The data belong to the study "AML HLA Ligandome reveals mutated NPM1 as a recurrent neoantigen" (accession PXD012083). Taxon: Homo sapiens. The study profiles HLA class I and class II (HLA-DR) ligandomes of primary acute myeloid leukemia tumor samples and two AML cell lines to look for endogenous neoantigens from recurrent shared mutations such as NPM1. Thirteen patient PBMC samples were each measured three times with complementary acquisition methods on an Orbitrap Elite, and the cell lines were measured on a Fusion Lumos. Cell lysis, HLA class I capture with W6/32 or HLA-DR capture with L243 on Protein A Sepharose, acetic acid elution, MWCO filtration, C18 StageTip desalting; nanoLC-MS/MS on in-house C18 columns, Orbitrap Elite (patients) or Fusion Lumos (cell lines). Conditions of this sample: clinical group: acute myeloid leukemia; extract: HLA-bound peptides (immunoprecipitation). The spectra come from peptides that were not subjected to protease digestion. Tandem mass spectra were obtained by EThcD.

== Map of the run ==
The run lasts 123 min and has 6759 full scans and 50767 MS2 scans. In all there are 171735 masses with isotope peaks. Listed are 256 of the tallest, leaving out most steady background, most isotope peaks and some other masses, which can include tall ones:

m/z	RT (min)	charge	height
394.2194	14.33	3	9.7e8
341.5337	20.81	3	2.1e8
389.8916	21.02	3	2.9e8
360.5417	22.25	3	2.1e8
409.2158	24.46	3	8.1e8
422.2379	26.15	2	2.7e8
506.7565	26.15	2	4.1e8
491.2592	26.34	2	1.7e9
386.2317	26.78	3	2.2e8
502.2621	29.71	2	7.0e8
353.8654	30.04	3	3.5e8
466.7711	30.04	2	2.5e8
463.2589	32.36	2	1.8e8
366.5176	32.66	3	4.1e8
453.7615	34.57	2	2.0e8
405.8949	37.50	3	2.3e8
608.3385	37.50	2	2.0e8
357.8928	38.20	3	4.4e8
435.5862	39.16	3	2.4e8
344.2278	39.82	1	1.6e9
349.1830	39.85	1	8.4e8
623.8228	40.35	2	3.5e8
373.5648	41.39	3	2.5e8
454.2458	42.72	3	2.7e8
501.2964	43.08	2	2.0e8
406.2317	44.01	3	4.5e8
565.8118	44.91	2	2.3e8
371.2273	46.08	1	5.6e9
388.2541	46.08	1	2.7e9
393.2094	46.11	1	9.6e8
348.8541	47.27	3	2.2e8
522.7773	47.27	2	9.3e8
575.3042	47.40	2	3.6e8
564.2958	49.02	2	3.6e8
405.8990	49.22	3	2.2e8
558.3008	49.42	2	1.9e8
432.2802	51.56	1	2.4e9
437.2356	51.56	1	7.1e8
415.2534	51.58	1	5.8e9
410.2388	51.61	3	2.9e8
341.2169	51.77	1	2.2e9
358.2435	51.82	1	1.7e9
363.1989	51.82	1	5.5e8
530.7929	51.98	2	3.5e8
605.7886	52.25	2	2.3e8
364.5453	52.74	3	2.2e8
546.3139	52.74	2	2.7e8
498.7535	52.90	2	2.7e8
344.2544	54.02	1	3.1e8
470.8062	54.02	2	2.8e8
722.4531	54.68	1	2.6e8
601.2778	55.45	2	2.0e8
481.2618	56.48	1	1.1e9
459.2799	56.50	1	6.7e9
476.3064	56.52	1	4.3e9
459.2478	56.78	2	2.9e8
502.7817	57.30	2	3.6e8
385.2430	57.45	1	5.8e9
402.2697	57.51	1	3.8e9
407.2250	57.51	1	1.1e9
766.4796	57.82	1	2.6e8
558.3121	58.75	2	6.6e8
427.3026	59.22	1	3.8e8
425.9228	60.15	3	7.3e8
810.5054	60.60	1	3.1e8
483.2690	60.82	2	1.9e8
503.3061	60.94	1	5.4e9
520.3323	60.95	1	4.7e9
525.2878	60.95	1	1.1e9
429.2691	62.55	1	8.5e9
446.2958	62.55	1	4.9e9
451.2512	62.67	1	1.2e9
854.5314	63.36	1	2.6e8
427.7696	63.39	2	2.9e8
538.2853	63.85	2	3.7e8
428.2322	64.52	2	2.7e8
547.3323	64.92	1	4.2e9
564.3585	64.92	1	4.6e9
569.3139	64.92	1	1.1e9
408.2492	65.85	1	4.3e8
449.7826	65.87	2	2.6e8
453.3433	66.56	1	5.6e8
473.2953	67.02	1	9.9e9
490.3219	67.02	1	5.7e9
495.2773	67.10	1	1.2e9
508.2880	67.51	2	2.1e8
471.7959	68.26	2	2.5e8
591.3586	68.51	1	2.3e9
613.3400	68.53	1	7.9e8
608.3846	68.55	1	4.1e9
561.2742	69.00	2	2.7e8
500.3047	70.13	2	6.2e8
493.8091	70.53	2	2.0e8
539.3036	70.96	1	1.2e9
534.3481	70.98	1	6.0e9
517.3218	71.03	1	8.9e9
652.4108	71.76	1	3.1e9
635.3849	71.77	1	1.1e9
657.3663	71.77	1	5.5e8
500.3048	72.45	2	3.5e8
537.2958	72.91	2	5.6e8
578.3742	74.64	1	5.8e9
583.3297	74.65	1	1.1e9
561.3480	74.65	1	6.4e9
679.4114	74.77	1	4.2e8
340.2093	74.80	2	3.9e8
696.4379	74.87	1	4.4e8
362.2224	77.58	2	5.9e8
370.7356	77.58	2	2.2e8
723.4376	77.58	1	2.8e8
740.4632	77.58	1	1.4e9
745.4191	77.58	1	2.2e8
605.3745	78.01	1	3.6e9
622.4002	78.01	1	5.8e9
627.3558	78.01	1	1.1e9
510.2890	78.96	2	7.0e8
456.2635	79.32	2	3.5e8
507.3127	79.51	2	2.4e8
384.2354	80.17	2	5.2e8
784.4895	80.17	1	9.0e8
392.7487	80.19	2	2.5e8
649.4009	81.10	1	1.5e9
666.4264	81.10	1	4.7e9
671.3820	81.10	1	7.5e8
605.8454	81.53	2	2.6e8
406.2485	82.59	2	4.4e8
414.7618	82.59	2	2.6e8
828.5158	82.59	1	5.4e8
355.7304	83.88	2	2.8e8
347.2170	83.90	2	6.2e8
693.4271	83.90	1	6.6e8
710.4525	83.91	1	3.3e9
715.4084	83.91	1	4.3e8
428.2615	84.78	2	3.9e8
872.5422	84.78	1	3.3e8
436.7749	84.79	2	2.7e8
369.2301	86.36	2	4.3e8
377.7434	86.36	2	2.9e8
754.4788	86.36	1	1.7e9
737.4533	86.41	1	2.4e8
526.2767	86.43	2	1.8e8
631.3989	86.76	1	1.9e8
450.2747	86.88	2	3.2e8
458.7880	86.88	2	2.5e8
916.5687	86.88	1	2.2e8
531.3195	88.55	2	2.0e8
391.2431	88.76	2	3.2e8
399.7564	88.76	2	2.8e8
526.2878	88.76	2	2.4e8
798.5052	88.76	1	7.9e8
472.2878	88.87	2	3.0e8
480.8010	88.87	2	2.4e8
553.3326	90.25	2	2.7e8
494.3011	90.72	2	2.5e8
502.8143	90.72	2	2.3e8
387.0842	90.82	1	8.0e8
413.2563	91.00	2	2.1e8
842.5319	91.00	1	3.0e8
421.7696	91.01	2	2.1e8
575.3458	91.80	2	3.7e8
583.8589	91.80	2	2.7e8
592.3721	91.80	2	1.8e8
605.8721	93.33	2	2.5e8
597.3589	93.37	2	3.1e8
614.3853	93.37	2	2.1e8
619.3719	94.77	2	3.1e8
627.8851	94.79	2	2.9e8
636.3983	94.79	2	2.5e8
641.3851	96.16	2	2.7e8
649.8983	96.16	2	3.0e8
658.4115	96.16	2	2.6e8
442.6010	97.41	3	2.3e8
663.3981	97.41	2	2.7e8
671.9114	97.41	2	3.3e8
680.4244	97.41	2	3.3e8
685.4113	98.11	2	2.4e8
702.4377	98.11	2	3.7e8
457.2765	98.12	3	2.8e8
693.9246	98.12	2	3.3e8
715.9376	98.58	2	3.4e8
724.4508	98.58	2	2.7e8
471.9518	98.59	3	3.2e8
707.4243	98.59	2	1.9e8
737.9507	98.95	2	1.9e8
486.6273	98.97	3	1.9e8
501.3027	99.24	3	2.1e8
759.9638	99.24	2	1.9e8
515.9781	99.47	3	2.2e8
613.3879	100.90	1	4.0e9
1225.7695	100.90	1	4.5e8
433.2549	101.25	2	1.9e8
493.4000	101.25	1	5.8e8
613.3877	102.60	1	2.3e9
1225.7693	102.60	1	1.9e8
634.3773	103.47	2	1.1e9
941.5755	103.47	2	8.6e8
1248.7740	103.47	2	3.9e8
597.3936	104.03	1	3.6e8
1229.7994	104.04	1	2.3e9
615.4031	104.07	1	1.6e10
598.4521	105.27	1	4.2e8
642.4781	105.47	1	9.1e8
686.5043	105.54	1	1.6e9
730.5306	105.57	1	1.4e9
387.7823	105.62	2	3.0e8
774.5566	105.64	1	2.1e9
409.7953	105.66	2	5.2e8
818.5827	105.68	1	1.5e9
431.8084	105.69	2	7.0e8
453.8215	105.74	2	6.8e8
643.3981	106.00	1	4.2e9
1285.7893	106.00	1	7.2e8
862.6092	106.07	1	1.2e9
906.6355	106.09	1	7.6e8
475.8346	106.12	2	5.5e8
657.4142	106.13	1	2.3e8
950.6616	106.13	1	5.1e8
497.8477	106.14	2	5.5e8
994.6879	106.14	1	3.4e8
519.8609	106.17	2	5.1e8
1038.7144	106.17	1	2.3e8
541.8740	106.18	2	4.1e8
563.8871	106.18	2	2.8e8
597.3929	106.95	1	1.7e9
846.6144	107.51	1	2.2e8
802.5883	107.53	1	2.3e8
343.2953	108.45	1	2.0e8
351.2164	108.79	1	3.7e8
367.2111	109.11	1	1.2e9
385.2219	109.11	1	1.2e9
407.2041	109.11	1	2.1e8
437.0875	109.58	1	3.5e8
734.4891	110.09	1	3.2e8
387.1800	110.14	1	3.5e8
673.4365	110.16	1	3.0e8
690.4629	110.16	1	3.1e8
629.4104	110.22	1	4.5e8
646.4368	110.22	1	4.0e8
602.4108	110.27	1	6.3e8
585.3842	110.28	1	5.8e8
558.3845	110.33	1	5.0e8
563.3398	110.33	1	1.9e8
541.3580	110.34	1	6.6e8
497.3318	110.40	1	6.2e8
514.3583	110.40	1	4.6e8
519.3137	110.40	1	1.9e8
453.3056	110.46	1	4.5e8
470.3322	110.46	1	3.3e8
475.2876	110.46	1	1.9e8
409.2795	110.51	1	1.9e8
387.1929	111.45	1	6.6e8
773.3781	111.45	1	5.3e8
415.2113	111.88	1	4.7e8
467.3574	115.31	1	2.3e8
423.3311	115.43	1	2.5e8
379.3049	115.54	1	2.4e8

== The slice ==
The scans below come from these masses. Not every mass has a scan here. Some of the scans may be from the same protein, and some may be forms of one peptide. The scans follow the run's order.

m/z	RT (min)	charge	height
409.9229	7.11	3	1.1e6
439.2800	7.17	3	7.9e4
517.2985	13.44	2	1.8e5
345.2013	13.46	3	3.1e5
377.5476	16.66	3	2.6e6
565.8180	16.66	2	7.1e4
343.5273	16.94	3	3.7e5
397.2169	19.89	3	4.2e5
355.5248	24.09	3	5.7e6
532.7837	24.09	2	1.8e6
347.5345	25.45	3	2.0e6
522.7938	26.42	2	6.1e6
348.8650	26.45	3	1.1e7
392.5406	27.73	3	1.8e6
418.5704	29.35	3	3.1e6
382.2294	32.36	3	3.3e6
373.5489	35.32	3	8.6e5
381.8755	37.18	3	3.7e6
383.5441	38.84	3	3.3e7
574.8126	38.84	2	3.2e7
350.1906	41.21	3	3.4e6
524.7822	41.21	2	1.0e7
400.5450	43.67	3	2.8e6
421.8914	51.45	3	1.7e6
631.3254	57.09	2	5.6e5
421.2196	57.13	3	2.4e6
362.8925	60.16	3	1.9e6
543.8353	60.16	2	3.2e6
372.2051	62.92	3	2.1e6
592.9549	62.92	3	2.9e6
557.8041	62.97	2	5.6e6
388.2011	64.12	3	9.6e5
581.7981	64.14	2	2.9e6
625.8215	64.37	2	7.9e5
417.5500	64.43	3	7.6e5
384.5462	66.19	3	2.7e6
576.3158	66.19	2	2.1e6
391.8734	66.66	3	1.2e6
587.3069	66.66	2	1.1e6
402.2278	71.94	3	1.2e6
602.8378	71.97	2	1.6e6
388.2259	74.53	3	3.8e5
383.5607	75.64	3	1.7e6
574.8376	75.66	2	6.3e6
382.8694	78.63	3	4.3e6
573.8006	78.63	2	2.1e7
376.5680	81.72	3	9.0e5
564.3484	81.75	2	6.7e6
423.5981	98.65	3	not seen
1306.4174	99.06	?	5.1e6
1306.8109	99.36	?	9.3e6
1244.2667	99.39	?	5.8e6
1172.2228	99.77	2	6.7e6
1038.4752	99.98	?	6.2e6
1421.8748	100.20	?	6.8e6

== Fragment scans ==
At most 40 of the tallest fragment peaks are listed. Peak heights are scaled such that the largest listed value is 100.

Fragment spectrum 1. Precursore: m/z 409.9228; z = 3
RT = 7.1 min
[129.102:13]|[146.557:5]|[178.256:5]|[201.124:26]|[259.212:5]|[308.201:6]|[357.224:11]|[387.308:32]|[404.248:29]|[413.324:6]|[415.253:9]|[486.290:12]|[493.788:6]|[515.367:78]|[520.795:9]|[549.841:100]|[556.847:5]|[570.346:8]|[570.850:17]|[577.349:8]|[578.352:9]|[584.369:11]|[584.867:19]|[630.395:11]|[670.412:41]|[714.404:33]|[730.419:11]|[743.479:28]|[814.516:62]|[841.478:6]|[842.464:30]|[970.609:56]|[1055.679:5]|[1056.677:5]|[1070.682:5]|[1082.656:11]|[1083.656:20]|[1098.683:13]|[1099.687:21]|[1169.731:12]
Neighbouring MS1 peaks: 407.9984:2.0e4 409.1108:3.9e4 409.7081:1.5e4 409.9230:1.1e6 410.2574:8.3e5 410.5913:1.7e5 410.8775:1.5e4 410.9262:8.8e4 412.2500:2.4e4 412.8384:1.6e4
Assignment: KLKQDIARQK
Match confidence: 99%
Source protein: Microtubule-actin cross-linking factor 1, isoforms 1/2/3/4/5 (MACF1, Q9UPN3)
Peak assignments: 129.102 [y1-H2O], 259.212 [c2], 308.201 [y5++], 387.308 [c3], 404.248 [parent-NH3+++], 415.253 [z3], 486.290 [z4], 493.788 [y8++], 515.367 [c4], 549.841 [c9++], 630.395 [c5], 714.404 [z6], 730.419 [y6], 743.479 [c6], 814.516 [c7], 842.464 [z7], 970.609 [c8], 1083.656 [z9], 1098.683 [c9]

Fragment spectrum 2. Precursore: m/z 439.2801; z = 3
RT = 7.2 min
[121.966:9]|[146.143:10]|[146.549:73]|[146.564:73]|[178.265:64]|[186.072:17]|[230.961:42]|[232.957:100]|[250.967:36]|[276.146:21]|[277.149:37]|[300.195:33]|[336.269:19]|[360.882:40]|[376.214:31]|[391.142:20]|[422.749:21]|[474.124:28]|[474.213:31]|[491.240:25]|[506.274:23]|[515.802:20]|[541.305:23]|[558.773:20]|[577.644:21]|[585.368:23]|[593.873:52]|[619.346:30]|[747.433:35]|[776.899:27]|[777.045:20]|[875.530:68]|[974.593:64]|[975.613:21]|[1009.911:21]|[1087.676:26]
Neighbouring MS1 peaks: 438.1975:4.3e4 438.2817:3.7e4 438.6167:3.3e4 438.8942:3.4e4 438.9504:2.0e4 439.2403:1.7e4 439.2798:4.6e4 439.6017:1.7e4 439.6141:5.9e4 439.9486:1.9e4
Assignment: RAMDKKKVLVK
Match confidence: 99%
Source protein: 26S proteasome regulatory subunit 8 (PSMC5, P62195)
Peak assignments: 376.214 [c3], 474.213 [b4], 491.240 [c4], 585.368 [b10++], 593.873 [c10++], 619.346 [c5], 747.433 [c6], 875.530 [c7], 974.593 [c8], 1087.676 [c9]

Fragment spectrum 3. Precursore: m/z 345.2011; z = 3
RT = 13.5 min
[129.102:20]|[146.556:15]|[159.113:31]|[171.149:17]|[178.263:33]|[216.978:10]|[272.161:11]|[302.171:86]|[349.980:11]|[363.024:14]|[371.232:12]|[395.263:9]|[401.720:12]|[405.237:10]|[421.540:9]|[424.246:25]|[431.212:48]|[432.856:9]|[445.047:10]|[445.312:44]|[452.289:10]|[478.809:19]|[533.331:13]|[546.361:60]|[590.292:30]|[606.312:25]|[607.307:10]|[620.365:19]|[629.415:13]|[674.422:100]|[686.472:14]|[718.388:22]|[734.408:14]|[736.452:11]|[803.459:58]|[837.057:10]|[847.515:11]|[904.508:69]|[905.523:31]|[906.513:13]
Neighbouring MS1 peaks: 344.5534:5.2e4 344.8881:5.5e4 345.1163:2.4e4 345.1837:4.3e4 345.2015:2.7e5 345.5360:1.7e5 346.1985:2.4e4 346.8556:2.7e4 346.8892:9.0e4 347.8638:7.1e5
Assignment: SVIKTQETK
Match confidence: 99%
Source protein: ETS-related transcription factor Elf-1 (ELF1, P32519)
Peak assignments: 129.102 [y1-H2O], 159.113 [a2], 424.246 [y7++], 445.312 [c4], 546.361 [c5], 590.292 [z5], 606.312 [y5], 674.422 [c6], 718.388 [z6], 734.408 [y6], 803.459 [c7], 904.508 [c8]

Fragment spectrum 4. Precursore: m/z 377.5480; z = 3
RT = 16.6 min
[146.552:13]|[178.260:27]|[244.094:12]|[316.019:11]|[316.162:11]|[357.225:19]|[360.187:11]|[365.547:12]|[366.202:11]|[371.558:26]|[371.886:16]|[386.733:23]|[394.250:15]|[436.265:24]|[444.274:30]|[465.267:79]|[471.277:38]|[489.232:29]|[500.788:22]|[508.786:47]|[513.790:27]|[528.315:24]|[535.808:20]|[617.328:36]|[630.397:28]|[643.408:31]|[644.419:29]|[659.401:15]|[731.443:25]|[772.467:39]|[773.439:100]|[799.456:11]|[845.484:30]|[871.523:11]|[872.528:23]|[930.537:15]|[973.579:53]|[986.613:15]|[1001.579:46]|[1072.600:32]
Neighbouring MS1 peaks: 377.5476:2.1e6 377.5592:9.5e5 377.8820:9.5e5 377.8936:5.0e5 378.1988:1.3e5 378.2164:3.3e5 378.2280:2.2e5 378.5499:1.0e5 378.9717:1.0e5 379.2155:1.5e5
Assignment: NEVEKRRSL
Match confidence: 99%
Source protein: Microtubule-actin cross-linking factor 1, isoforms 1/2/3/4/5 (MACF1, Q9UPN3)
Peak assignments: 244.094 [b2], 357.225 [y3-H2O], 360.187 [c3], 386.733 [z6++], 436.265 [z7++], 444.274 [y7++], 465.267 [c7++], 489.232 [c4], 500.788 [z8++], 508.786 [y8++], 617.328 [c5], 643.408 [z5], 644.419 [z5+H], 772.467 [z6], 773.439 [c6], 871.523 [z7], 872.528 [z7+H], 1001.579 [z8+H]

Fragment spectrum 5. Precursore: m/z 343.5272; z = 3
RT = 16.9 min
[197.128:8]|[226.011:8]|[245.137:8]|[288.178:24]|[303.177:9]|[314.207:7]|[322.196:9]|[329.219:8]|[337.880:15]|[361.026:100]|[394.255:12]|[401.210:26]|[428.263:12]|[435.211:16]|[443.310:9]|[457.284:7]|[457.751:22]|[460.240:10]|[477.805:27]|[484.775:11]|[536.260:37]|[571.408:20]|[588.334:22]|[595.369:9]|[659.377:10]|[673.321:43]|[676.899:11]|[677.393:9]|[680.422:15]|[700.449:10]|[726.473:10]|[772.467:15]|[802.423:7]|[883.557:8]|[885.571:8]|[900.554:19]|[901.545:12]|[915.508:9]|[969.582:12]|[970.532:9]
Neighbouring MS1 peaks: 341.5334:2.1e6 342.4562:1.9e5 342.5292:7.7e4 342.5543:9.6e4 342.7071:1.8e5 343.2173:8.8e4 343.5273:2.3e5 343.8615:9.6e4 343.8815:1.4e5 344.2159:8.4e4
Assignment: NRM[+15.9949]THKLL
Match confidence: 99%
Source protein: Cytoplasmic FMR1-interacting protein 1 (CYFIP1, Q7L576)
Peak assignments: 288.178 [c2], 322.196 [parent-CH4SO+++], 401.210 [c6++], 435.211 [c3], 457.751 [c7++], 536.260 [c4], 595.369 [z5], 673.321 [c5]

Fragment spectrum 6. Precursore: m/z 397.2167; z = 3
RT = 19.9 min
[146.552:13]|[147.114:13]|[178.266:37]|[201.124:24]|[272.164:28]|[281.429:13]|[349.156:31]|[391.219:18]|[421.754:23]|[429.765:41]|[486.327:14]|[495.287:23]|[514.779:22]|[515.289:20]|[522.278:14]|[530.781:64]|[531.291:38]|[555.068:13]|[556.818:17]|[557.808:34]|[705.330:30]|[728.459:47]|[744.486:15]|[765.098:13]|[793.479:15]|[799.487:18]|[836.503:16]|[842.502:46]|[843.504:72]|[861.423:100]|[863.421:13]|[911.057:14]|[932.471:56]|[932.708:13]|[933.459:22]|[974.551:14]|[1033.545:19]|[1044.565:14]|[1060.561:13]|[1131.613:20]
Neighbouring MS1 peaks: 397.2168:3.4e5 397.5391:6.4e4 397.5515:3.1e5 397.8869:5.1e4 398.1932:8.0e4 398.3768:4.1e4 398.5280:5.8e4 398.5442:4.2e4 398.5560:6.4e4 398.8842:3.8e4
Assignment: EAMNEIRAKK
Match confidence: 99%
Source protein: Sperm-associated antigen 7 (SPAG7, O75391)
Peak assignments: 147.114 [y1], 349.156 [c3], 391.219 [parent-H2O+++], 421.754 [z7++], 429.765 [y7++], 486.327 [z4], 495.287 [y8++], 522.278 [b9++], 530.781 [c9++], 705.330 [c6], 728.459 [z6], 744.486 [y6], 842.502 [z7], 861.423 [c7], 932.471 [c8], 974.551 [z8+H], 1044.565 [z9], 1060.561 [c9]

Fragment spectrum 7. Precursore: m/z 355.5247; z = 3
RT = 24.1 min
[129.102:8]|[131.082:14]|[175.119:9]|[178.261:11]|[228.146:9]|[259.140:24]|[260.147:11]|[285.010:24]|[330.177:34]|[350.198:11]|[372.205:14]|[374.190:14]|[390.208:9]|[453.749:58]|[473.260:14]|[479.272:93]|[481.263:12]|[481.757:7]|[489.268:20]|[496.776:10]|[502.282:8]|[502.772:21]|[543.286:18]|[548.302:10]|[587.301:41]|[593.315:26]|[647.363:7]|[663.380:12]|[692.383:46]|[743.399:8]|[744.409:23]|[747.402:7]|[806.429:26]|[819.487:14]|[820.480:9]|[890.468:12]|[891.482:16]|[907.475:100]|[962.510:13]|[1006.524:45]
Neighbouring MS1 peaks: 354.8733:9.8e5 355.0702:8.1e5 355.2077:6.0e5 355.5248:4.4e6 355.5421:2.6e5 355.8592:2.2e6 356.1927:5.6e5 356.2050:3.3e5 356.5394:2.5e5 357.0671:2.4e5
Assignment: SAFRNVNTR
Match confidence: 99%
Source protein: DNA-directed RNA polymerase I subunit RPA1 (POLR1A, O95602)
Peak assignments: 131.082 [a2], 175.119 [y1], 259.140 [y2-NH3], 260.147 [z2], 372.205 [z6++], 374.190 [z3], 390.208 [y3], 453.749 [y7++], 473.260 [z4], 479.272 [c4], 481.263 [z8++], 587.301 [z5], 593.315 [c5], 692.383 [c6], 743.399 [z6], 744.409 [z6+H], 806.429 [c7], 890.468 [z7], 891.482 [z7+H], 907.475 [c8], 962.510 [z8+H]

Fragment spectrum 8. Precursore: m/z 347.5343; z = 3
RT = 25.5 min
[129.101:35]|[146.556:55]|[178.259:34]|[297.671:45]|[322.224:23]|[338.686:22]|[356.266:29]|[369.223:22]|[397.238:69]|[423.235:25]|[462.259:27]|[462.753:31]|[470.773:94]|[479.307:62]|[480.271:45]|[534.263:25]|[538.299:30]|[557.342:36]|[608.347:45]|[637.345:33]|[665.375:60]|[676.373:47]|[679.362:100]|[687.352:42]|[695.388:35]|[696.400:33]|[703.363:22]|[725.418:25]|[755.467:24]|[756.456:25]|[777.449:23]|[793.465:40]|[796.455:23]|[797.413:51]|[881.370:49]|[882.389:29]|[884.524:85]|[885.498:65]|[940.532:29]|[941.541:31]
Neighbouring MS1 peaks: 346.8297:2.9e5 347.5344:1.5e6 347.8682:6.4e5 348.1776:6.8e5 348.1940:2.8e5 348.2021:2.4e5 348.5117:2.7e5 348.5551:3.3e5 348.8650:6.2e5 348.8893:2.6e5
Assignment: KVHPEGKFV
Match confidence: 99%
Source protein: 26S proteasome regulatory subunit 8 (PSMC5, P62195)
Peak assignments: 338.686 [y6++], 397.238 [c7++], 462.259 [b8++], 470.773 [c8++], 479.307 [c4], 608.347 [c5], 665.375 [c6], 676.373 [y6], 793.465 [c7], 797.413 [z7], 940.532 [c8], 941.541 [c8 isotope]

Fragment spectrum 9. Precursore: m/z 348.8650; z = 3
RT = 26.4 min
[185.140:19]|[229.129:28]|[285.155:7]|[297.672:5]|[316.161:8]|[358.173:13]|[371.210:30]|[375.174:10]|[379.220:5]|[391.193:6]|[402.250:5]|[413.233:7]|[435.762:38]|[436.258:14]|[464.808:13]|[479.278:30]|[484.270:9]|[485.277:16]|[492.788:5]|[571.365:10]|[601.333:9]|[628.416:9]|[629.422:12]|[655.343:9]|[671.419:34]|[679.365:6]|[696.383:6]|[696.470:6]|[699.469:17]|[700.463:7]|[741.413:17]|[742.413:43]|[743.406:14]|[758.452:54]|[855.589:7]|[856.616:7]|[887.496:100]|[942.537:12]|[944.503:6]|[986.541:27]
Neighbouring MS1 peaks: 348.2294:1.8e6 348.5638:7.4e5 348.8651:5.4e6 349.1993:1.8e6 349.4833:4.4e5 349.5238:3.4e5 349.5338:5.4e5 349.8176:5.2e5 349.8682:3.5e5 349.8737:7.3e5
Assignment: SSIRPISER
Match confidence: 99%
Source protein: ADP-ribosylation factor GTPase-activating protein 2 (ARFGAP2, Q8N6H7)
Peak assignments: 375.174 [z3], 379.220 [y6++], 391.193 [y3], 435.762 [y7++], 479.278 [y8++], 601.333 [y5], 671.419 [c6], 758.452 [c7], 887.496 [c8], 942.537 [z8+H]

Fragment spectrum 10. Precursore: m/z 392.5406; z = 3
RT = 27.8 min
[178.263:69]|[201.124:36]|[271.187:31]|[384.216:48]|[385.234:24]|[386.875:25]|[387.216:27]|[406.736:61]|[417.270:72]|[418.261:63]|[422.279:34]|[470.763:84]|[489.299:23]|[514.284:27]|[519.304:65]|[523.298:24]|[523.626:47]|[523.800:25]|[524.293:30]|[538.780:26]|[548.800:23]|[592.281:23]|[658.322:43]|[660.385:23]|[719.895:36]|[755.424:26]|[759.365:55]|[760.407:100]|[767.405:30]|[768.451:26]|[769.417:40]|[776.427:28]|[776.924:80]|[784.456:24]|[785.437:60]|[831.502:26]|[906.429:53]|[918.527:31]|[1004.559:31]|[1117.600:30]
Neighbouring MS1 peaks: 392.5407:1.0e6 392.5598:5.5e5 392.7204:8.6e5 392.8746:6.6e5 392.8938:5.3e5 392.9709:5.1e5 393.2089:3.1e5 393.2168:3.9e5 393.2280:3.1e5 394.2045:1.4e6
Assignment: RPFTRHQSF
Match confidence: 99%
Source protein: Protein XNDC1N (XNDC1N, Q6ZNB5)
Peak assignments: 271.187 [c2], 406.736 [c6++], 418.261 [c3], 470.763 [c7++], 514.284 [c8++], 519.304 [c4], 658.322 [z5], 759.365 [z6], 906.429 [z7]

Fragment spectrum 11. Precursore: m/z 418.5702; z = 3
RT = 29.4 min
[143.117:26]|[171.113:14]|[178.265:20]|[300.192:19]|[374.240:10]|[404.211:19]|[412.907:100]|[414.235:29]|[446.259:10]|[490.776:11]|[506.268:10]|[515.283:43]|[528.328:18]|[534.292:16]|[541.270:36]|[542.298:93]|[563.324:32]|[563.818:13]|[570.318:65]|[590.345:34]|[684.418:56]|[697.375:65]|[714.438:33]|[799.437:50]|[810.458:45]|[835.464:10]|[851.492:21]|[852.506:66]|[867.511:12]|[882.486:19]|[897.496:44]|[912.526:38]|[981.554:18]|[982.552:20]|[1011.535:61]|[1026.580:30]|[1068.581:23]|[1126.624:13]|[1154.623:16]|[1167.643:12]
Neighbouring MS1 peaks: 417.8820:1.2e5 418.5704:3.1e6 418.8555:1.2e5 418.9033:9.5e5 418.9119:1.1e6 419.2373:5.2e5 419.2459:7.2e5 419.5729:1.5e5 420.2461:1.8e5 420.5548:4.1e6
Assignment: AVSEHRLSNKL
Match confidence: 99%
Source protein: Prostate tumor-overexpressed gene 1 protein (PTOV1, Q86YD1)
Peak assignments: 143.117 [a2], 171.113 [b2], 374.240 [y3], 404.211 [c4], 446.259 [z4+H], 490.776 [z8++], 506.268 [c9++], 534.292 [z9++], 541.270 [c5], 542.298 [y9++], 570.318 [c10++], 697.375 [c6], 714.438 [z6], 810.458 [c7], 851.492 [z7], 852.506 [z7+H], 867.511 [y7], 897.496 [c8], 981.554 [z8+H], 982.552 [z8+H isotope], 1011.535 [c9], 1068.581 [z9+H], 1167.643 [z10+H]

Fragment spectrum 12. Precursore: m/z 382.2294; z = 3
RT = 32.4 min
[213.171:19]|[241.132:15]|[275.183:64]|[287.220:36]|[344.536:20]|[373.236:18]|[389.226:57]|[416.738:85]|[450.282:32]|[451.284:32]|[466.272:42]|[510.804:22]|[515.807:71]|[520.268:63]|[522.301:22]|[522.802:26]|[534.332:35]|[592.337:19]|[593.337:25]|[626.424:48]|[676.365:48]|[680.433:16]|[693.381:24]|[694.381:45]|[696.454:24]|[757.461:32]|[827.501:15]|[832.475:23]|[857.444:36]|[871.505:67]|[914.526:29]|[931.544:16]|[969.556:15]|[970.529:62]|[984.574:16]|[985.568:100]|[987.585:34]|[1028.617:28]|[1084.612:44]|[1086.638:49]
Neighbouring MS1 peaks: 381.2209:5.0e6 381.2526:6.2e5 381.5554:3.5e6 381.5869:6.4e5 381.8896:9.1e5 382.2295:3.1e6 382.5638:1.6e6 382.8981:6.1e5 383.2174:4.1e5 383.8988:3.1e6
Assignment: TRNMRRVVL
Match confidence: 99%
Source protein: E3 ubiquitin-protein ligase RNF213 (RNF213, Q63HN8)
Peak assignments: 241.132 [b2-NH3], 275.183 [c2], 389.226 [c3], 416.738 [c6++], 466.272 [c7++], 515.807 [c8++], 520.268 [c4], 626.424 [z5], 676.365 [c5], 757.461 [z6], 832.475 [c6], 871.505 [z7], 931.544 [c7], 1028.617 [z8+H]

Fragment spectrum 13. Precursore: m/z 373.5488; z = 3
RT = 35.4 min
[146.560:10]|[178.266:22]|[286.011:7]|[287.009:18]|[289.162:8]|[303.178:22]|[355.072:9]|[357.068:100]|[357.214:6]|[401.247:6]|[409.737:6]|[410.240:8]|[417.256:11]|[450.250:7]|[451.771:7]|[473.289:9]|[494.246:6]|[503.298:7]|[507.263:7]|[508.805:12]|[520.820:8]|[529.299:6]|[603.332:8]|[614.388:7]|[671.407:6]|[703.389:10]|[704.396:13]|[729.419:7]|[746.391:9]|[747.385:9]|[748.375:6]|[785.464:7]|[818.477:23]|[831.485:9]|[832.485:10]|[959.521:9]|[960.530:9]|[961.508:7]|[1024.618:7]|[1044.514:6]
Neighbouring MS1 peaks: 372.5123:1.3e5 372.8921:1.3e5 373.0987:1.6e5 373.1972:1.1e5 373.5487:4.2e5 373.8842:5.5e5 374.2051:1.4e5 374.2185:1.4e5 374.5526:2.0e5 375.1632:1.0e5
Assignment: DRKWTKIAT
Match confidence: 99%
Source protein: Lysine-specific demethylase 5B (KDM5B, Q9UGL1)
Peak assignments: 289.162 [c2], 417.256 [c3], 473.289 [c7++], 508.805 [c8++], 603.332 [c4], 703.389 [z6], 704.396 [z6+H], 831.485 [z7], 832.485 [c6]

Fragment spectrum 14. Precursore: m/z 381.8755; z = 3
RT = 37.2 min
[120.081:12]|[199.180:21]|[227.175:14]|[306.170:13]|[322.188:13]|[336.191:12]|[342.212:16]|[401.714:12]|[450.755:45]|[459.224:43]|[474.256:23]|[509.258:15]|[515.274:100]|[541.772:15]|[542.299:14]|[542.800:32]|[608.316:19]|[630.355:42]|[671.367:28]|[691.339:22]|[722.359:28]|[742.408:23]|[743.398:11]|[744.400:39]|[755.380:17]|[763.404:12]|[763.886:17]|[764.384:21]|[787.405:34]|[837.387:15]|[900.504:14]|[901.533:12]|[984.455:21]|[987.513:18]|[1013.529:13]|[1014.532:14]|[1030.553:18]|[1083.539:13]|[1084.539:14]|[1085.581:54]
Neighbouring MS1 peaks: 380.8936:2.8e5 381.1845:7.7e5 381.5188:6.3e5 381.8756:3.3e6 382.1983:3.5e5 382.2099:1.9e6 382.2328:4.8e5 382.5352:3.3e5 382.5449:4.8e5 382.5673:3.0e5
Assignment: IIDDRNREL
Match confidence: 99%
Source protein: Peroxiredoxin-6 (PRDX6, P30041)
Peak assignments: 199.180 [a2], 227.175 [b2], 336.191 [z5++], 401.714 [y6++], 450.755 [c7++], 459.224 [y7++], 474.256 [c4], 515.274 [z4], 630.355 [c5], 671.367 [z5], 743.398 [c6-H], 744.400 [c6], 787.405 [z6+H], 900.504 [c7]

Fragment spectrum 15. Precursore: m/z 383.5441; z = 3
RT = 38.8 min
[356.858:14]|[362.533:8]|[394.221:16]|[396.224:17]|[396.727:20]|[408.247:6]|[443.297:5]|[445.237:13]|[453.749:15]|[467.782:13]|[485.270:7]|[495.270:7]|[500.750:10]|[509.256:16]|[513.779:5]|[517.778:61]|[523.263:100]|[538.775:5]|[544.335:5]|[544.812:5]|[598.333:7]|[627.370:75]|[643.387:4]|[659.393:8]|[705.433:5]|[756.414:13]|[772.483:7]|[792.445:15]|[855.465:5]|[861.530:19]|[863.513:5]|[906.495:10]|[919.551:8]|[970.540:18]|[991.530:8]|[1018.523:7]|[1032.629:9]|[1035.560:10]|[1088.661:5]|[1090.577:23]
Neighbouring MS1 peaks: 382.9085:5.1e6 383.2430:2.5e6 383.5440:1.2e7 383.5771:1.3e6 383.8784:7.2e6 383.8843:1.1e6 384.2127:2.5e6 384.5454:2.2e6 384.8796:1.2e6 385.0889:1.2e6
Assignment: YRGERINQL
Match confidence: 99%
Source protein: Ribosomal protein uL30-like (RPL7L1, Q6DKI1)
Peak assignments: 394.221 [c3], 396.727 [c6++], 445.237 [b7++], 453.749 [c7++], 485.270 [z8++], 500.750 [b8-NH3++], 517.778 [c8++], 523.263 [c4], 627.370 [z5], 643.387 [y5], 756.414 [z6], 792.445 [c6], 906.495 [c7], 970.540 [z8+H]

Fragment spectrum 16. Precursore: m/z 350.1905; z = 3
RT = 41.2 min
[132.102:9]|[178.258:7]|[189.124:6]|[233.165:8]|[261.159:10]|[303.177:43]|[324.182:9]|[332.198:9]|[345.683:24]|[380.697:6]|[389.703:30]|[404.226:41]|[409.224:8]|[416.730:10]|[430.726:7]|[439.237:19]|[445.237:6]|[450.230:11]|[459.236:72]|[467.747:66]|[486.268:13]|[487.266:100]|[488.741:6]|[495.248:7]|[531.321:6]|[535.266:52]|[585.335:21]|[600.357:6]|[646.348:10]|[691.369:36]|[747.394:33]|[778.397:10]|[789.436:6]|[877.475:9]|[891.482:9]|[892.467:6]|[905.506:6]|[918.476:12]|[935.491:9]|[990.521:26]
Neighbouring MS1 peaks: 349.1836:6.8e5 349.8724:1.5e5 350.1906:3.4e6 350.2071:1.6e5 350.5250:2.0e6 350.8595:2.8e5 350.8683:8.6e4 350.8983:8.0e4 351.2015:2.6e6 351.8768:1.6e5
Assignment: ERTMRSVGL
Match confidence: 99%
Source protein: GPI-anchor transamidase component GPAA1 (GPAA1, O43292)
Peak assignments: 132.102 [y1], 189.124 [y2], 303.177 [c2], 389.703 [c6++], 404.226 [c3], 430.726 [b7++], 439.237 [c7++], 450.230 [b8-H2O++], 459.236 [b8++], 467.747 [c8++], 531.321 [y5], 535.266 [c4], 646.348 [z6], 691.369 [c5], 747.394 [z7], 778.397 [c6], 877.475 [c7]

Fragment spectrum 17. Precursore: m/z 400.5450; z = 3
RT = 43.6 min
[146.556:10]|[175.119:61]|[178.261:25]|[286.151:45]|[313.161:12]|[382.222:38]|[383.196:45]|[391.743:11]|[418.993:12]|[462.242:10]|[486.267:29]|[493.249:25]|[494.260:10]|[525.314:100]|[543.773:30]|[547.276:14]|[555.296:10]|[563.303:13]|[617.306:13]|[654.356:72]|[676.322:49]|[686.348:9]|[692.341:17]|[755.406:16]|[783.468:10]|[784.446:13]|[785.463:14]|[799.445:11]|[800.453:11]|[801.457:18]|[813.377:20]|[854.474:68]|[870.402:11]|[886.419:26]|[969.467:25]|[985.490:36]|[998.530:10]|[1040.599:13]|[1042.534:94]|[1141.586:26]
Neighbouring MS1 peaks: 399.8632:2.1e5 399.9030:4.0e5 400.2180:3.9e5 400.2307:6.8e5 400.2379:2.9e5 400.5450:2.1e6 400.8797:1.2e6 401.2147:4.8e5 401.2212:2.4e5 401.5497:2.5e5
Assignment: ITVGHETVMGR
Match confidence: 99%
Source protein: Selenocysteine-specific elongation factor (EEFSEC, P57772)
Peak assignments: 175.119 [y1], 493.249 [y9++], 525.314 [c5], 543.773 [y10++], 547.276 [z5], 563.303 [y5], 654.356 [c6], 676.322 [z6], 692.341 [y6], 755.406 [c7], 813.377 [z7], 854.474 [c8], 870.402 [z8], 886.419 [y8], 969.467 [z9], 985.490 [y9], 1042.534 [c10]

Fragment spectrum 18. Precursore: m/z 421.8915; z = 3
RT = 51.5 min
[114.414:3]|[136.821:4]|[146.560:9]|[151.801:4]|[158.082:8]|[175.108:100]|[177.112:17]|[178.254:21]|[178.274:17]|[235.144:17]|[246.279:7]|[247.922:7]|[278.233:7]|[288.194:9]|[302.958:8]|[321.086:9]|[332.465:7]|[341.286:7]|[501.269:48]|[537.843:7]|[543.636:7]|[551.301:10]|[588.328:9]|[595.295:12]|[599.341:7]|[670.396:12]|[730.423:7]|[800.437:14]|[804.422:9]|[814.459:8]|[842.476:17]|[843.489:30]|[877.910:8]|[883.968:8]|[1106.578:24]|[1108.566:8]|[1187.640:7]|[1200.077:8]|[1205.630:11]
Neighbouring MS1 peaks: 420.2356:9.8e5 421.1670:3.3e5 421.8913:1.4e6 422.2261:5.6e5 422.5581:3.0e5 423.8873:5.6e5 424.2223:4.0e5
Assignment: unidentified

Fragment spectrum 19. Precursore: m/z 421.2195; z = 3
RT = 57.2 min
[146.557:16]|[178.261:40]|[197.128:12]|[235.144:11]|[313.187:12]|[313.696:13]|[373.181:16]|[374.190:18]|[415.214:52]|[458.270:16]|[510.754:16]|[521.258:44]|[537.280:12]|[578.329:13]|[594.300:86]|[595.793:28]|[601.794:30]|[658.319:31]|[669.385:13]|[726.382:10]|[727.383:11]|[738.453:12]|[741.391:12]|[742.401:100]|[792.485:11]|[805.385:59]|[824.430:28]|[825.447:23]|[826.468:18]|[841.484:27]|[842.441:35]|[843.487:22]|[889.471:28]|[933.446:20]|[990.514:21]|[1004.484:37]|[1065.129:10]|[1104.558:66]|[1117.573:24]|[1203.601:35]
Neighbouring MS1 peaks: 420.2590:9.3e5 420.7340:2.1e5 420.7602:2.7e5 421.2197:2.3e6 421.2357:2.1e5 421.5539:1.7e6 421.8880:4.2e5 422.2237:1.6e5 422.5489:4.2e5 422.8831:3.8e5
Assignment: QLAQFHFTNR
Match confidence: 99%
Source protein: Prostate tumor-overexpressed gene 1 protein (PTOV1, Q86YD1)
Peak assignments: 313.187 [b3], 373.181 [y3-NH3], 374.190 [z3], 415.214 [parent-H2O+++], 458.270 [c4], 510.754 [y8++], 521.258 [z4], 537.280 [y4], 658.319 [z5], 741.391 [c6-H], 742.401 [c6], 805.385 [z6], 889.471 [c7], 933.446 [z7], 990.514 [c8], 1004.484 [z8], 1104.558 [c9], 1117.573 [z9]

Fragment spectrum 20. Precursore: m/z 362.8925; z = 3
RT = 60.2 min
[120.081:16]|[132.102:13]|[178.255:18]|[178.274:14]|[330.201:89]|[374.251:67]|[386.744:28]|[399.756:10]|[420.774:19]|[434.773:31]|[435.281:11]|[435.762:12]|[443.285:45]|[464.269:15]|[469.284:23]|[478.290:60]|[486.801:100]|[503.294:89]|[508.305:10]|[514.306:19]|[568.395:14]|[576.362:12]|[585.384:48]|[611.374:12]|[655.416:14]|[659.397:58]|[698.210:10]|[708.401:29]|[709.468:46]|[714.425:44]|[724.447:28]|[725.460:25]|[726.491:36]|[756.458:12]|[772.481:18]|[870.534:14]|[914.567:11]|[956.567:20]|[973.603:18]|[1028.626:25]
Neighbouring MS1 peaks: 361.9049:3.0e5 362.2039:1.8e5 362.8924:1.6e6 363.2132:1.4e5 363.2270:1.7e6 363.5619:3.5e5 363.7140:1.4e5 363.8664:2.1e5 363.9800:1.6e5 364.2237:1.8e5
Assignment: TVRERLISL
Match confidence: 99%
Source protein: Microtubule-actin cross-linking factor 1, isoforms 1/2/3/4/5 (MACF1, Q9UPN3)
Peak assignments: 132.102 [y1], 330.201 [c5++], 374.251 [c3], 386.744 [c6++], 434.773 [b7++], 443.285 [c7++], 469.284 [b8-H2O++], 478.290 [b8++], 486.801 [c8++], 503.294 [c4], 585.384 [z5], 659.397 [c5], 714.425 [z6], 772.481 [c6], 870.534 [z7]

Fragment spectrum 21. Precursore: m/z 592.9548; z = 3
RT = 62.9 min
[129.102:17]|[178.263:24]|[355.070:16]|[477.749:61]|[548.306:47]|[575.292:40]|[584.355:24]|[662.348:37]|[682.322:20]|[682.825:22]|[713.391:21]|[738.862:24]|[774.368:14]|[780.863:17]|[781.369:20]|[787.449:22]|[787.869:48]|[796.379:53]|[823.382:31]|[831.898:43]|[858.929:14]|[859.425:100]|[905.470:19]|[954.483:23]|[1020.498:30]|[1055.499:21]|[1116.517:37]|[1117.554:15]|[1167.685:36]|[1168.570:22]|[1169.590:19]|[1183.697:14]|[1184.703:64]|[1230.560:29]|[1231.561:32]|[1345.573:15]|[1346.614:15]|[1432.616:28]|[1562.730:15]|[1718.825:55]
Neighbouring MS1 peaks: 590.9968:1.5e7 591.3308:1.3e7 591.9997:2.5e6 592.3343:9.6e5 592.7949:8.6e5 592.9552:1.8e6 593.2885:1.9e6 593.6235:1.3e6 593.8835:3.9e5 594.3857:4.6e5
Assignment: no reliable match

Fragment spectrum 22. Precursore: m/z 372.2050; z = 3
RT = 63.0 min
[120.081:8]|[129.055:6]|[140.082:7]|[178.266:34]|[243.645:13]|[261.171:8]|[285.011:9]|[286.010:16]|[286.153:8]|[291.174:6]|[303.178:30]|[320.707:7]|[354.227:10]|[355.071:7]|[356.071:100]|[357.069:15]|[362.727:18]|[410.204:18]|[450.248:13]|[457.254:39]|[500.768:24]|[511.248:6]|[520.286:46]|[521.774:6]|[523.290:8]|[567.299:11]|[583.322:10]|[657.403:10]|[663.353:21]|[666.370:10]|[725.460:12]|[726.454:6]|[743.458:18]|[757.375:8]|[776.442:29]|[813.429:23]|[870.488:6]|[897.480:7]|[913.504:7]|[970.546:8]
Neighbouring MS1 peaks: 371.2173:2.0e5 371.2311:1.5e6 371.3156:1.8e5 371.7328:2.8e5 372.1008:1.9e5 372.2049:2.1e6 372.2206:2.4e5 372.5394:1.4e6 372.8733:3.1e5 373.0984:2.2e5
Assignment: ERFVNLHSL
Match confidence: 99%
Source protein: F-box only protein 33 (FBXO33, Q7Z6M2)
Peak assignments: 120.081 [Imm-F], 286.153 [b2], 303.178 [c2], 450.248 [c3], 457.254 [c7++], 500.768 [c8++], 567.299 [z5], 583.322 [y5], 663.353 [c5], 666.370 [z6], 776.442 [c6], 813.429 [z7], 913.504 [c7], 970.546 [z8+H]

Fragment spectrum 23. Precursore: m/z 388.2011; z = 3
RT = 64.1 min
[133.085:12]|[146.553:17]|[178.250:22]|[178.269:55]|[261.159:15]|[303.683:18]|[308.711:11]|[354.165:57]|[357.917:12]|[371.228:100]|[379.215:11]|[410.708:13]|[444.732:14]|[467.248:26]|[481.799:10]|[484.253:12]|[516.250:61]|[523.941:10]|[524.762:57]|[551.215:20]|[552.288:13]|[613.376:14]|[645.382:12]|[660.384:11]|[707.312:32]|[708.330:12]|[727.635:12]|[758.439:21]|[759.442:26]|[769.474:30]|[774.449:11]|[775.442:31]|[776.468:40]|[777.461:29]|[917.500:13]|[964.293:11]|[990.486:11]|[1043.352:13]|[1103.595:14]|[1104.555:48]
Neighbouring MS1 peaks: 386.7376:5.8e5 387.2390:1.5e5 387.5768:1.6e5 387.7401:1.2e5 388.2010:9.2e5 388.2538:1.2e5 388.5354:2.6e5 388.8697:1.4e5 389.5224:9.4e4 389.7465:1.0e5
Assignment: DDM[+15.9949]RRLIDL
Match confidence: 99%
Source protein: Lysine-specific demethylase 5B (KDM5B, Q9UGL1)
Peak assignments: 354.165 [c5++], 410.708 [c6++], 467.248 [c7++], 516.250 [b8++], 524.762 [c8++], 551.215 [c4], 613.376 [z5], 707.312 [c5], 769.474 [z6]

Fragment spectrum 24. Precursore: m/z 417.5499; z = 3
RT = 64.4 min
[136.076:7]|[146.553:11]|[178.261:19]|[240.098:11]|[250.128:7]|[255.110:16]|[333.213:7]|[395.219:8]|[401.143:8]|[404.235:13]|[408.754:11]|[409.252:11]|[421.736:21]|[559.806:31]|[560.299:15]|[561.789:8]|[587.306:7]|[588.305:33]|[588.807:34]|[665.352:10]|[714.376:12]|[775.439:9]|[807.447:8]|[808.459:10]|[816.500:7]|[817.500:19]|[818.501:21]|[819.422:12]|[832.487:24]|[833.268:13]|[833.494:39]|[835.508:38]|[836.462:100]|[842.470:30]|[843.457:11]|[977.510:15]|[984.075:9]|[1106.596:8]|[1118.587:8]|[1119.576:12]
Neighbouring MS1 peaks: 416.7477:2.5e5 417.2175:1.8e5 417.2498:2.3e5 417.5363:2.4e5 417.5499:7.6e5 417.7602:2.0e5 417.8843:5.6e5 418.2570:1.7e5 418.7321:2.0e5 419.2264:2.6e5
Assignment: EQWPRKLYM
Match confidence: 99%
Source protein: Prostate tumor-overexpressed gene 1 protein (PTOV1, Q86YD1)
Peak assignments: 136.076 [Imm-Y], 240.098 [b2-H2O], 404.235 [y6++], 421.736 [c6++], 559.806 [c8++], 714.376 [c5], 807.447 [y6], 842.470 [c6], 977.510 [z7]

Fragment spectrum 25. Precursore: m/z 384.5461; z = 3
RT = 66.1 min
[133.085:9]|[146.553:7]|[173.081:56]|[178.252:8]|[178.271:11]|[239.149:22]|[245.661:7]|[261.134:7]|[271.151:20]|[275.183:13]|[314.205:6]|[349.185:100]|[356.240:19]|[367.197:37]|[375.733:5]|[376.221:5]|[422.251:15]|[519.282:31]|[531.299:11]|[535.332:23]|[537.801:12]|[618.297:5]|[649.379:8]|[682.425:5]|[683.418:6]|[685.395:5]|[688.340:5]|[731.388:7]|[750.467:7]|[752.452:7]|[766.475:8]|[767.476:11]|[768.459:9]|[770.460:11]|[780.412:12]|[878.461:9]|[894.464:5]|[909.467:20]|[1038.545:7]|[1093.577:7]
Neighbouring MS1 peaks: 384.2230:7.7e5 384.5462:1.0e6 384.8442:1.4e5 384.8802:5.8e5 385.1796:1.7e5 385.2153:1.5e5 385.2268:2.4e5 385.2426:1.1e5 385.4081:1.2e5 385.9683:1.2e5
Assignment: TRFLNMEKL
Match confidence: 99%
Source protein: Transcription initiation factor TFIID subunit 2 (TAF2, Q6P1X5)
Peak assignments: 275.183 [c2], 422.251 [c3], 519.282 [c8++], 535.332 [c4], 618.297 [z5], 649.379 [c5], 731.388 [z6], 780.412 [c6], 878.461 [z7], 894.464 [y7], 909.467 [c7]

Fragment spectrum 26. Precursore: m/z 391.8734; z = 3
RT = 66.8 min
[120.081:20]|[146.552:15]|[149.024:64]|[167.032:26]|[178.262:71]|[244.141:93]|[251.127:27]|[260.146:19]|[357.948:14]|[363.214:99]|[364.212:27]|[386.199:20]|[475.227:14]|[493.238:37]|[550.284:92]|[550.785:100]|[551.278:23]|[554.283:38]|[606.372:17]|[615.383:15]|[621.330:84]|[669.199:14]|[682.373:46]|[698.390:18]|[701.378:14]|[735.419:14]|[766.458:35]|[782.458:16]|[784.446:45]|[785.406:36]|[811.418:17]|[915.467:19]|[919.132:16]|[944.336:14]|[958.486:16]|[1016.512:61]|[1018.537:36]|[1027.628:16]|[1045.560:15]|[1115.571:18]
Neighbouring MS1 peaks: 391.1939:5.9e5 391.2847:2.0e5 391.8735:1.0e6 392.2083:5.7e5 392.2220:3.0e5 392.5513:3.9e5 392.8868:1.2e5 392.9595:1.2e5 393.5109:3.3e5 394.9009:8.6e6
Assignment: QAFEKFFTR
Match confidence: 99%
Source protein: DNA helicase MCM8 (MCM8, Q9UJA3)
Peak assignments: 120.081 [Imm-F], 260.146 [z2], 386.199 [parent-NH3+++], 493.238 [c4], 554.283 [z4], 621.330 [c5], 682.373 [z5], 698.390 [y5], 811.418 [z6], 915.467 [c7], 958.486 [z7], 1016.512 [c8]

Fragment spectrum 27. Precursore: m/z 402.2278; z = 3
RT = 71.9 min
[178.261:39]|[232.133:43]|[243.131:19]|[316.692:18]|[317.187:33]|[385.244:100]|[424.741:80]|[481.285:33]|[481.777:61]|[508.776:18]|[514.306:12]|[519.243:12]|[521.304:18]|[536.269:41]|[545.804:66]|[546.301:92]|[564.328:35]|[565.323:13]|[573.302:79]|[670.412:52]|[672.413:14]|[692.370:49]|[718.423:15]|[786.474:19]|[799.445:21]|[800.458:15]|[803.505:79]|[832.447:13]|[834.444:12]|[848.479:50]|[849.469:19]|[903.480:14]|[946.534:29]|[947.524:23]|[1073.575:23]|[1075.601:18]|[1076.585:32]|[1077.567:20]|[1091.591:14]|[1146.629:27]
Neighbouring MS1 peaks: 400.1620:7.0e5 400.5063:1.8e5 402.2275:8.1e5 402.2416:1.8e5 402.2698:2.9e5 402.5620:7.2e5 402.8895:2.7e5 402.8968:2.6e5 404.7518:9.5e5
Assignment: LEFERRLEL
Match confidence: 99%
Source protein: E3 ubiquitin-protein ligase LRSAM1 (LRSAM1, Q6UWE0)
Peak assignments: 243.131 [b2], 424.741 [c6++], 481.285 [c7++], 481.777 [y7++], 514.306 [z4], 519.243 [b4], 536.269 [c4], 545.804 [c8++], 546.301 [y8++], 670.412 [z5], 692.370 [c5], 799.445 [z6], 800.458 [z6+H], 848.479 [c6], 946.534 [z7], 1073.575 [b8], 1091.591 [y8]

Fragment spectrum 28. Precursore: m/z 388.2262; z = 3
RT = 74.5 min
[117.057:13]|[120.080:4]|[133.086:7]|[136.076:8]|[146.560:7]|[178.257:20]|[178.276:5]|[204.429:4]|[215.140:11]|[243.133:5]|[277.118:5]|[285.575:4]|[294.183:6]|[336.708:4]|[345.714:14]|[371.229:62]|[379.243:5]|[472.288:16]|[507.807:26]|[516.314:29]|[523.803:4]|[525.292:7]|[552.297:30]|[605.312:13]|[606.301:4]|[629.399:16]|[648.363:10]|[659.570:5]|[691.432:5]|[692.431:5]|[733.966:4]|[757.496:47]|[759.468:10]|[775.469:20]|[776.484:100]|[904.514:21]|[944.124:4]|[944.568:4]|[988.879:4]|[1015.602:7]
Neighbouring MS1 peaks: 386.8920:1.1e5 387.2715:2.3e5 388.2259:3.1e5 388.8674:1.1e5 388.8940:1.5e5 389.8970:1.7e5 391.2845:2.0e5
Assignment: LEQKLKWAF
Match confidence: 99%
Source protein: Hippocalcin-like protein 1 (HPCAL1, P37235) (or a close relative)
Peak assignments: 120.080 [Imm-F], 215.140 [a2], 243.133 [b2], 472.288 [c7++], 507.807 [c8++], 516.314 [c4], 525.292 [y8++], 629.399 [c5], 648.363 [z5], 757.496 [c6], 904.514 [z7]

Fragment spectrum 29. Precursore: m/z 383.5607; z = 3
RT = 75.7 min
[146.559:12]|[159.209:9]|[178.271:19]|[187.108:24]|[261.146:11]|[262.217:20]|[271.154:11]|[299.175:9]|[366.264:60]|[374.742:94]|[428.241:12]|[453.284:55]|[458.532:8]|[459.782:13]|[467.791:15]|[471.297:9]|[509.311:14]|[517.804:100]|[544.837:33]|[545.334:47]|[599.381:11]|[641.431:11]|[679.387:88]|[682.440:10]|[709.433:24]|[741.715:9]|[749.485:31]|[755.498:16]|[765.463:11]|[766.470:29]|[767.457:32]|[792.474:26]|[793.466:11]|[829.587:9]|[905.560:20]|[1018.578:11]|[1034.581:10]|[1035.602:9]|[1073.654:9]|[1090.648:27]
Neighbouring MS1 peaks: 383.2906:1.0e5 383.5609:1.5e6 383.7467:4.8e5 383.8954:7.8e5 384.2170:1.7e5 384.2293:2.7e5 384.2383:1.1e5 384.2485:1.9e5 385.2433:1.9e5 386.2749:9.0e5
Assignment: DVYRKLIEL
Match confidence: 99%
Source protein: Dehydrogenase/reductase SDR family member 7 (DHRS7, Q9Y394)
Peak assignments: 187.108 [a2], 261.146 [y2], 453.284 [c7++], 459.782 [z7++], 467.791 [y7++], 471.297 [z4], 509.311 [z8++], 517.804 [c8++], 679.387 [c5], 755.498 [z6], 792.474 [c6], 905.560 [c7]

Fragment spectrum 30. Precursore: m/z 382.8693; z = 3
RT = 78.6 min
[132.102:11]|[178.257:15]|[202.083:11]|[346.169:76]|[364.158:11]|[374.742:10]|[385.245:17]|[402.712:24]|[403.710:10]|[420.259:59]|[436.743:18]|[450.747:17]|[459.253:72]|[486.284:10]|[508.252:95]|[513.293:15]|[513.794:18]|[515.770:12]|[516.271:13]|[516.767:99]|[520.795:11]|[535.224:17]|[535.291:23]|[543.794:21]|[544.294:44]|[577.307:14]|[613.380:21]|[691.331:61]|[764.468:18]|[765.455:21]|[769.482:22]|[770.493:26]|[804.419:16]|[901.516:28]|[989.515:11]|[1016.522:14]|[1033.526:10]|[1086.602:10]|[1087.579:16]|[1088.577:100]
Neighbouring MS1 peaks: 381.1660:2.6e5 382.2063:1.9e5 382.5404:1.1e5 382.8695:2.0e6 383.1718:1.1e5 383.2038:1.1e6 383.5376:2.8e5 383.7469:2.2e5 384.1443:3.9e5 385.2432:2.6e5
Compared with scan 23, this peptide measures about 16.00 Da lighter. The peaks in common include that scan's z5 and z6. Moved by the same mass, divided by the ion's charge: that scan's b8++ to 508.252, c5 to 691.331, c5++ to 346.169, c6++ to 402.712, c7++ to 459.253.
Assignment: DDMRRLIDL
Match confidence: 99%
Source protein: Lysine-specific demethylase 5B (KDM5B, Q9UGL1)
Peak assignments: 132.102 [y1], 346.169 [c5++], 385.245 [z6++], 402.712 [c6++], 459.253 [c7++], 508.252 [b8++], 516.767 [c8++], 613.380 [z5], 691.331 [c5], 769.482 [z6], 770.493 [z6+H], 804.419 [c6]

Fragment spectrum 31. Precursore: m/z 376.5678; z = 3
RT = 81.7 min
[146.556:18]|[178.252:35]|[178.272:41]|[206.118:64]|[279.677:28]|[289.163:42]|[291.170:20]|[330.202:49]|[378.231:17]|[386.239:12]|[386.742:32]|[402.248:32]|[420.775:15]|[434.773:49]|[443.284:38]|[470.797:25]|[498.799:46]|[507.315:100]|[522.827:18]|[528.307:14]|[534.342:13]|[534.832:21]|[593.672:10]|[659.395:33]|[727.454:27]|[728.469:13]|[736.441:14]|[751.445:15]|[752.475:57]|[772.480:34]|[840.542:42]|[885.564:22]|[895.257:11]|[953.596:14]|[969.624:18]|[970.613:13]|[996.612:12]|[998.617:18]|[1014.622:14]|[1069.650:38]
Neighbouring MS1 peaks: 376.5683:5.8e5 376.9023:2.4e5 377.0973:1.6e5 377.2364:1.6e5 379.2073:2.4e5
Assignment: DRLRTLLQL
Match confidence: 99%
Source protein: DNA-directed RNA polymerase I subunit RPA1 (POLR1A, O95602)
Peak assignments: 279.677 [c4++], 289.163 [c2], 330.202 [c5++], 378.231 [b6++], 386.742 [c6++], 402.248 [c3], 420.775 [z7++], 434.773 [b7++], 443.284 [c7++], 498.799 [b8++], 507.315 [c8++], 659.395 [c5], 727.454 [z6], 728.469 [z6+H], 772.480 [c6], 840.542 [z7], 885.564 [c7]

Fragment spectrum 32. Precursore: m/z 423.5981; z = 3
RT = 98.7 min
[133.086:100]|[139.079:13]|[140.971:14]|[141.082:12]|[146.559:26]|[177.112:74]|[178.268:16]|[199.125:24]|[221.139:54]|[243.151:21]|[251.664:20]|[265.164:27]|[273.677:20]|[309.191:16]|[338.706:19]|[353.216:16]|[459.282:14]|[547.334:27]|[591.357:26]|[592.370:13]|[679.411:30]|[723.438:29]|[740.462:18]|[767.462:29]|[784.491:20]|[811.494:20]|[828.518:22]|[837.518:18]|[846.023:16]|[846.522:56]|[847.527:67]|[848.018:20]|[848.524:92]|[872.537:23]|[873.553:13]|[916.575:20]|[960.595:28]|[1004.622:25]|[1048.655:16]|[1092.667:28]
Assignment: none found

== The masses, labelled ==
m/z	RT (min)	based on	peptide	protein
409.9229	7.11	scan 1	KLKQDIARQK	MACF1
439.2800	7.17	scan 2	RAMDKKKVLVK	PSMC5
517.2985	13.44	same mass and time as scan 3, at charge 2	SVIKTQETK	ELF1
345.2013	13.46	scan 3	SVIKTQETK	ELF1
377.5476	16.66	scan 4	NEVEKRRSL	MACF1
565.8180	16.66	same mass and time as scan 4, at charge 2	NEVEKRRSL	MACF1
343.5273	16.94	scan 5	NRM[+15.9949]THKLL	CYFIP1
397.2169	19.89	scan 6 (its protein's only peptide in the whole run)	EAMNEIRAKK	SPAG7 (rests on one peptide)
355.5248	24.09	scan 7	SAFRNVNTR	POLR1A
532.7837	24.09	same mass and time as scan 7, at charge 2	SAFRNVNTR	POLR1A
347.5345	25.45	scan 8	KVHPEGKFV	PSMC5
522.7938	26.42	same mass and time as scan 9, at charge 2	SSIRPISER	ARFGAP2
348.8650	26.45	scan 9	SSIRPISER	ARFGAP2
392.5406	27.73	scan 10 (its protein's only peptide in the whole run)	RPFTRHQSF	XNDC1N (rests on one peptide)
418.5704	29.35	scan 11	AVSEHRLSNKL	PTOV1
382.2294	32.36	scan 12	TRNMRRVVL	RNF213
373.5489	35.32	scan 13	DRKWTKIAT	KDM5B
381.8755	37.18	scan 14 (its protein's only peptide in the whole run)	IIDDRNREL	PRDX6 (rests on one peptide)
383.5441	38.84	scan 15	YRGERINQL	RPL7L1
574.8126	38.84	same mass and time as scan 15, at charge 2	YRGERINQL	RPL7L1
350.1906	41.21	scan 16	ERTMRSVGL	GPAA1
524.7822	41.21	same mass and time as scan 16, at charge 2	ERTMRSVGL	GPAA1
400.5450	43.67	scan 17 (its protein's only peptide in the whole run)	ITVGHETVMGR	EEFSEC (rests on one peptide)
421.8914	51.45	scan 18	no label	-
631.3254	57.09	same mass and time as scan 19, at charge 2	QLAQFHFTNR	PTOV1
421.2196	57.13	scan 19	QLAQFHFTNR	PTOV1
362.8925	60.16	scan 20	TVRERLISL	MACF1
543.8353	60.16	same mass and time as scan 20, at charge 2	TVRERLISL	MACF1
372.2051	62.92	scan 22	ERFVNLHSL	FBXO33
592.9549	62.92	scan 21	no label	-
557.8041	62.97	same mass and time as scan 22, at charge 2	ERFVNLHSL	FBXO33
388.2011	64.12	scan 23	DDM[+15.9949]RRLIDL	KDM5B
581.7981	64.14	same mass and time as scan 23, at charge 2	DDM[+15.9949]RRLIDL	KDM5B
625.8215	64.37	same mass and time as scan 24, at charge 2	EQWPRKLYM	PTOV1
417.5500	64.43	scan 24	EQWPRKLYM	PTOV1
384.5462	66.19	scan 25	TRFLNMEKL	TAF2
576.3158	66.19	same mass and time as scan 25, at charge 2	TRFLNMEKL	TAF2
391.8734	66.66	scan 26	QAFEKFFTR	MCM8
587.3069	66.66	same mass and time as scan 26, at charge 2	QAFEKFFTR	MCM8
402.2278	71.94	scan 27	LEFERRLEL	LRSAM1
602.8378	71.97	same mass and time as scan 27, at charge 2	LEFERRLEL	LRSAM1
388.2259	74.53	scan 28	LEQKLKWAF	HPCAL1 (or a close relative)
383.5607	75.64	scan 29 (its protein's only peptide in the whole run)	DVYRKLIEL	DHRS7 (rests on one peptide)
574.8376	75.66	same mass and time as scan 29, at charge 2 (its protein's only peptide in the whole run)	DVYRKLIEL	DHRS7 (rests on one peptide)
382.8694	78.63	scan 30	DDMRRLIDL	KDM5B
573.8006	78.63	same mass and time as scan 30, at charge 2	DDMRRLIDL	KDM5B
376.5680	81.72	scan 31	DRLRTLLQL	POLR1A
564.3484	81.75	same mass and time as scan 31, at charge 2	DRLRTLLQL	POLR1A
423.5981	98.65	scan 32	no label	-
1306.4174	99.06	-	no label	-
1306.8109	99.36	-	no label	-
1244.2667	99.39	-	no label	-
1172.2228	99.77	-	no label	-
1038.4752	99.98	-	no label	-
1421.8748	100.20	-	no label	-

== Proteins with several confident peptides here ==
- Scans 1, 4 and 20: 3 peptides of Microtubule-actin cross-linking factor 1, isoforms 1/2/3/4/5 (MACF1, Q9UPN3). These scans cover residues 2459-2467, 4157-4166 and 4955-4963 of its 7388 residues.
- Scans 2 and 8: 2 peptides of 26S proteasome regulatory subunit 8 (PSMC5, P62195). These scans cover residues 78-96 of its 406 residues.
- Scans 7 and 31: 2 peptides of DNA-directed RNA polymerase I subunit RPA1 (POLR1A, O95602). These scans cover residues 1190-1198 and 1362-1370 of its 1720 residues.
- Scans 11, 19 and 24: 3 peptides of Prostate tumor-overexpressed gene 1 protein (PTOV1, Q86YD1). These scans cover residues 82-92, 161-170 and 296-304 of its 416 residues.
- Scans 13, 23 and 30: 2 peptides of Lysine-specific demethylase 5B (KDM5B, Q9UGL1). These scans cover residues 149-157 and 936-944 of its 1544 residues.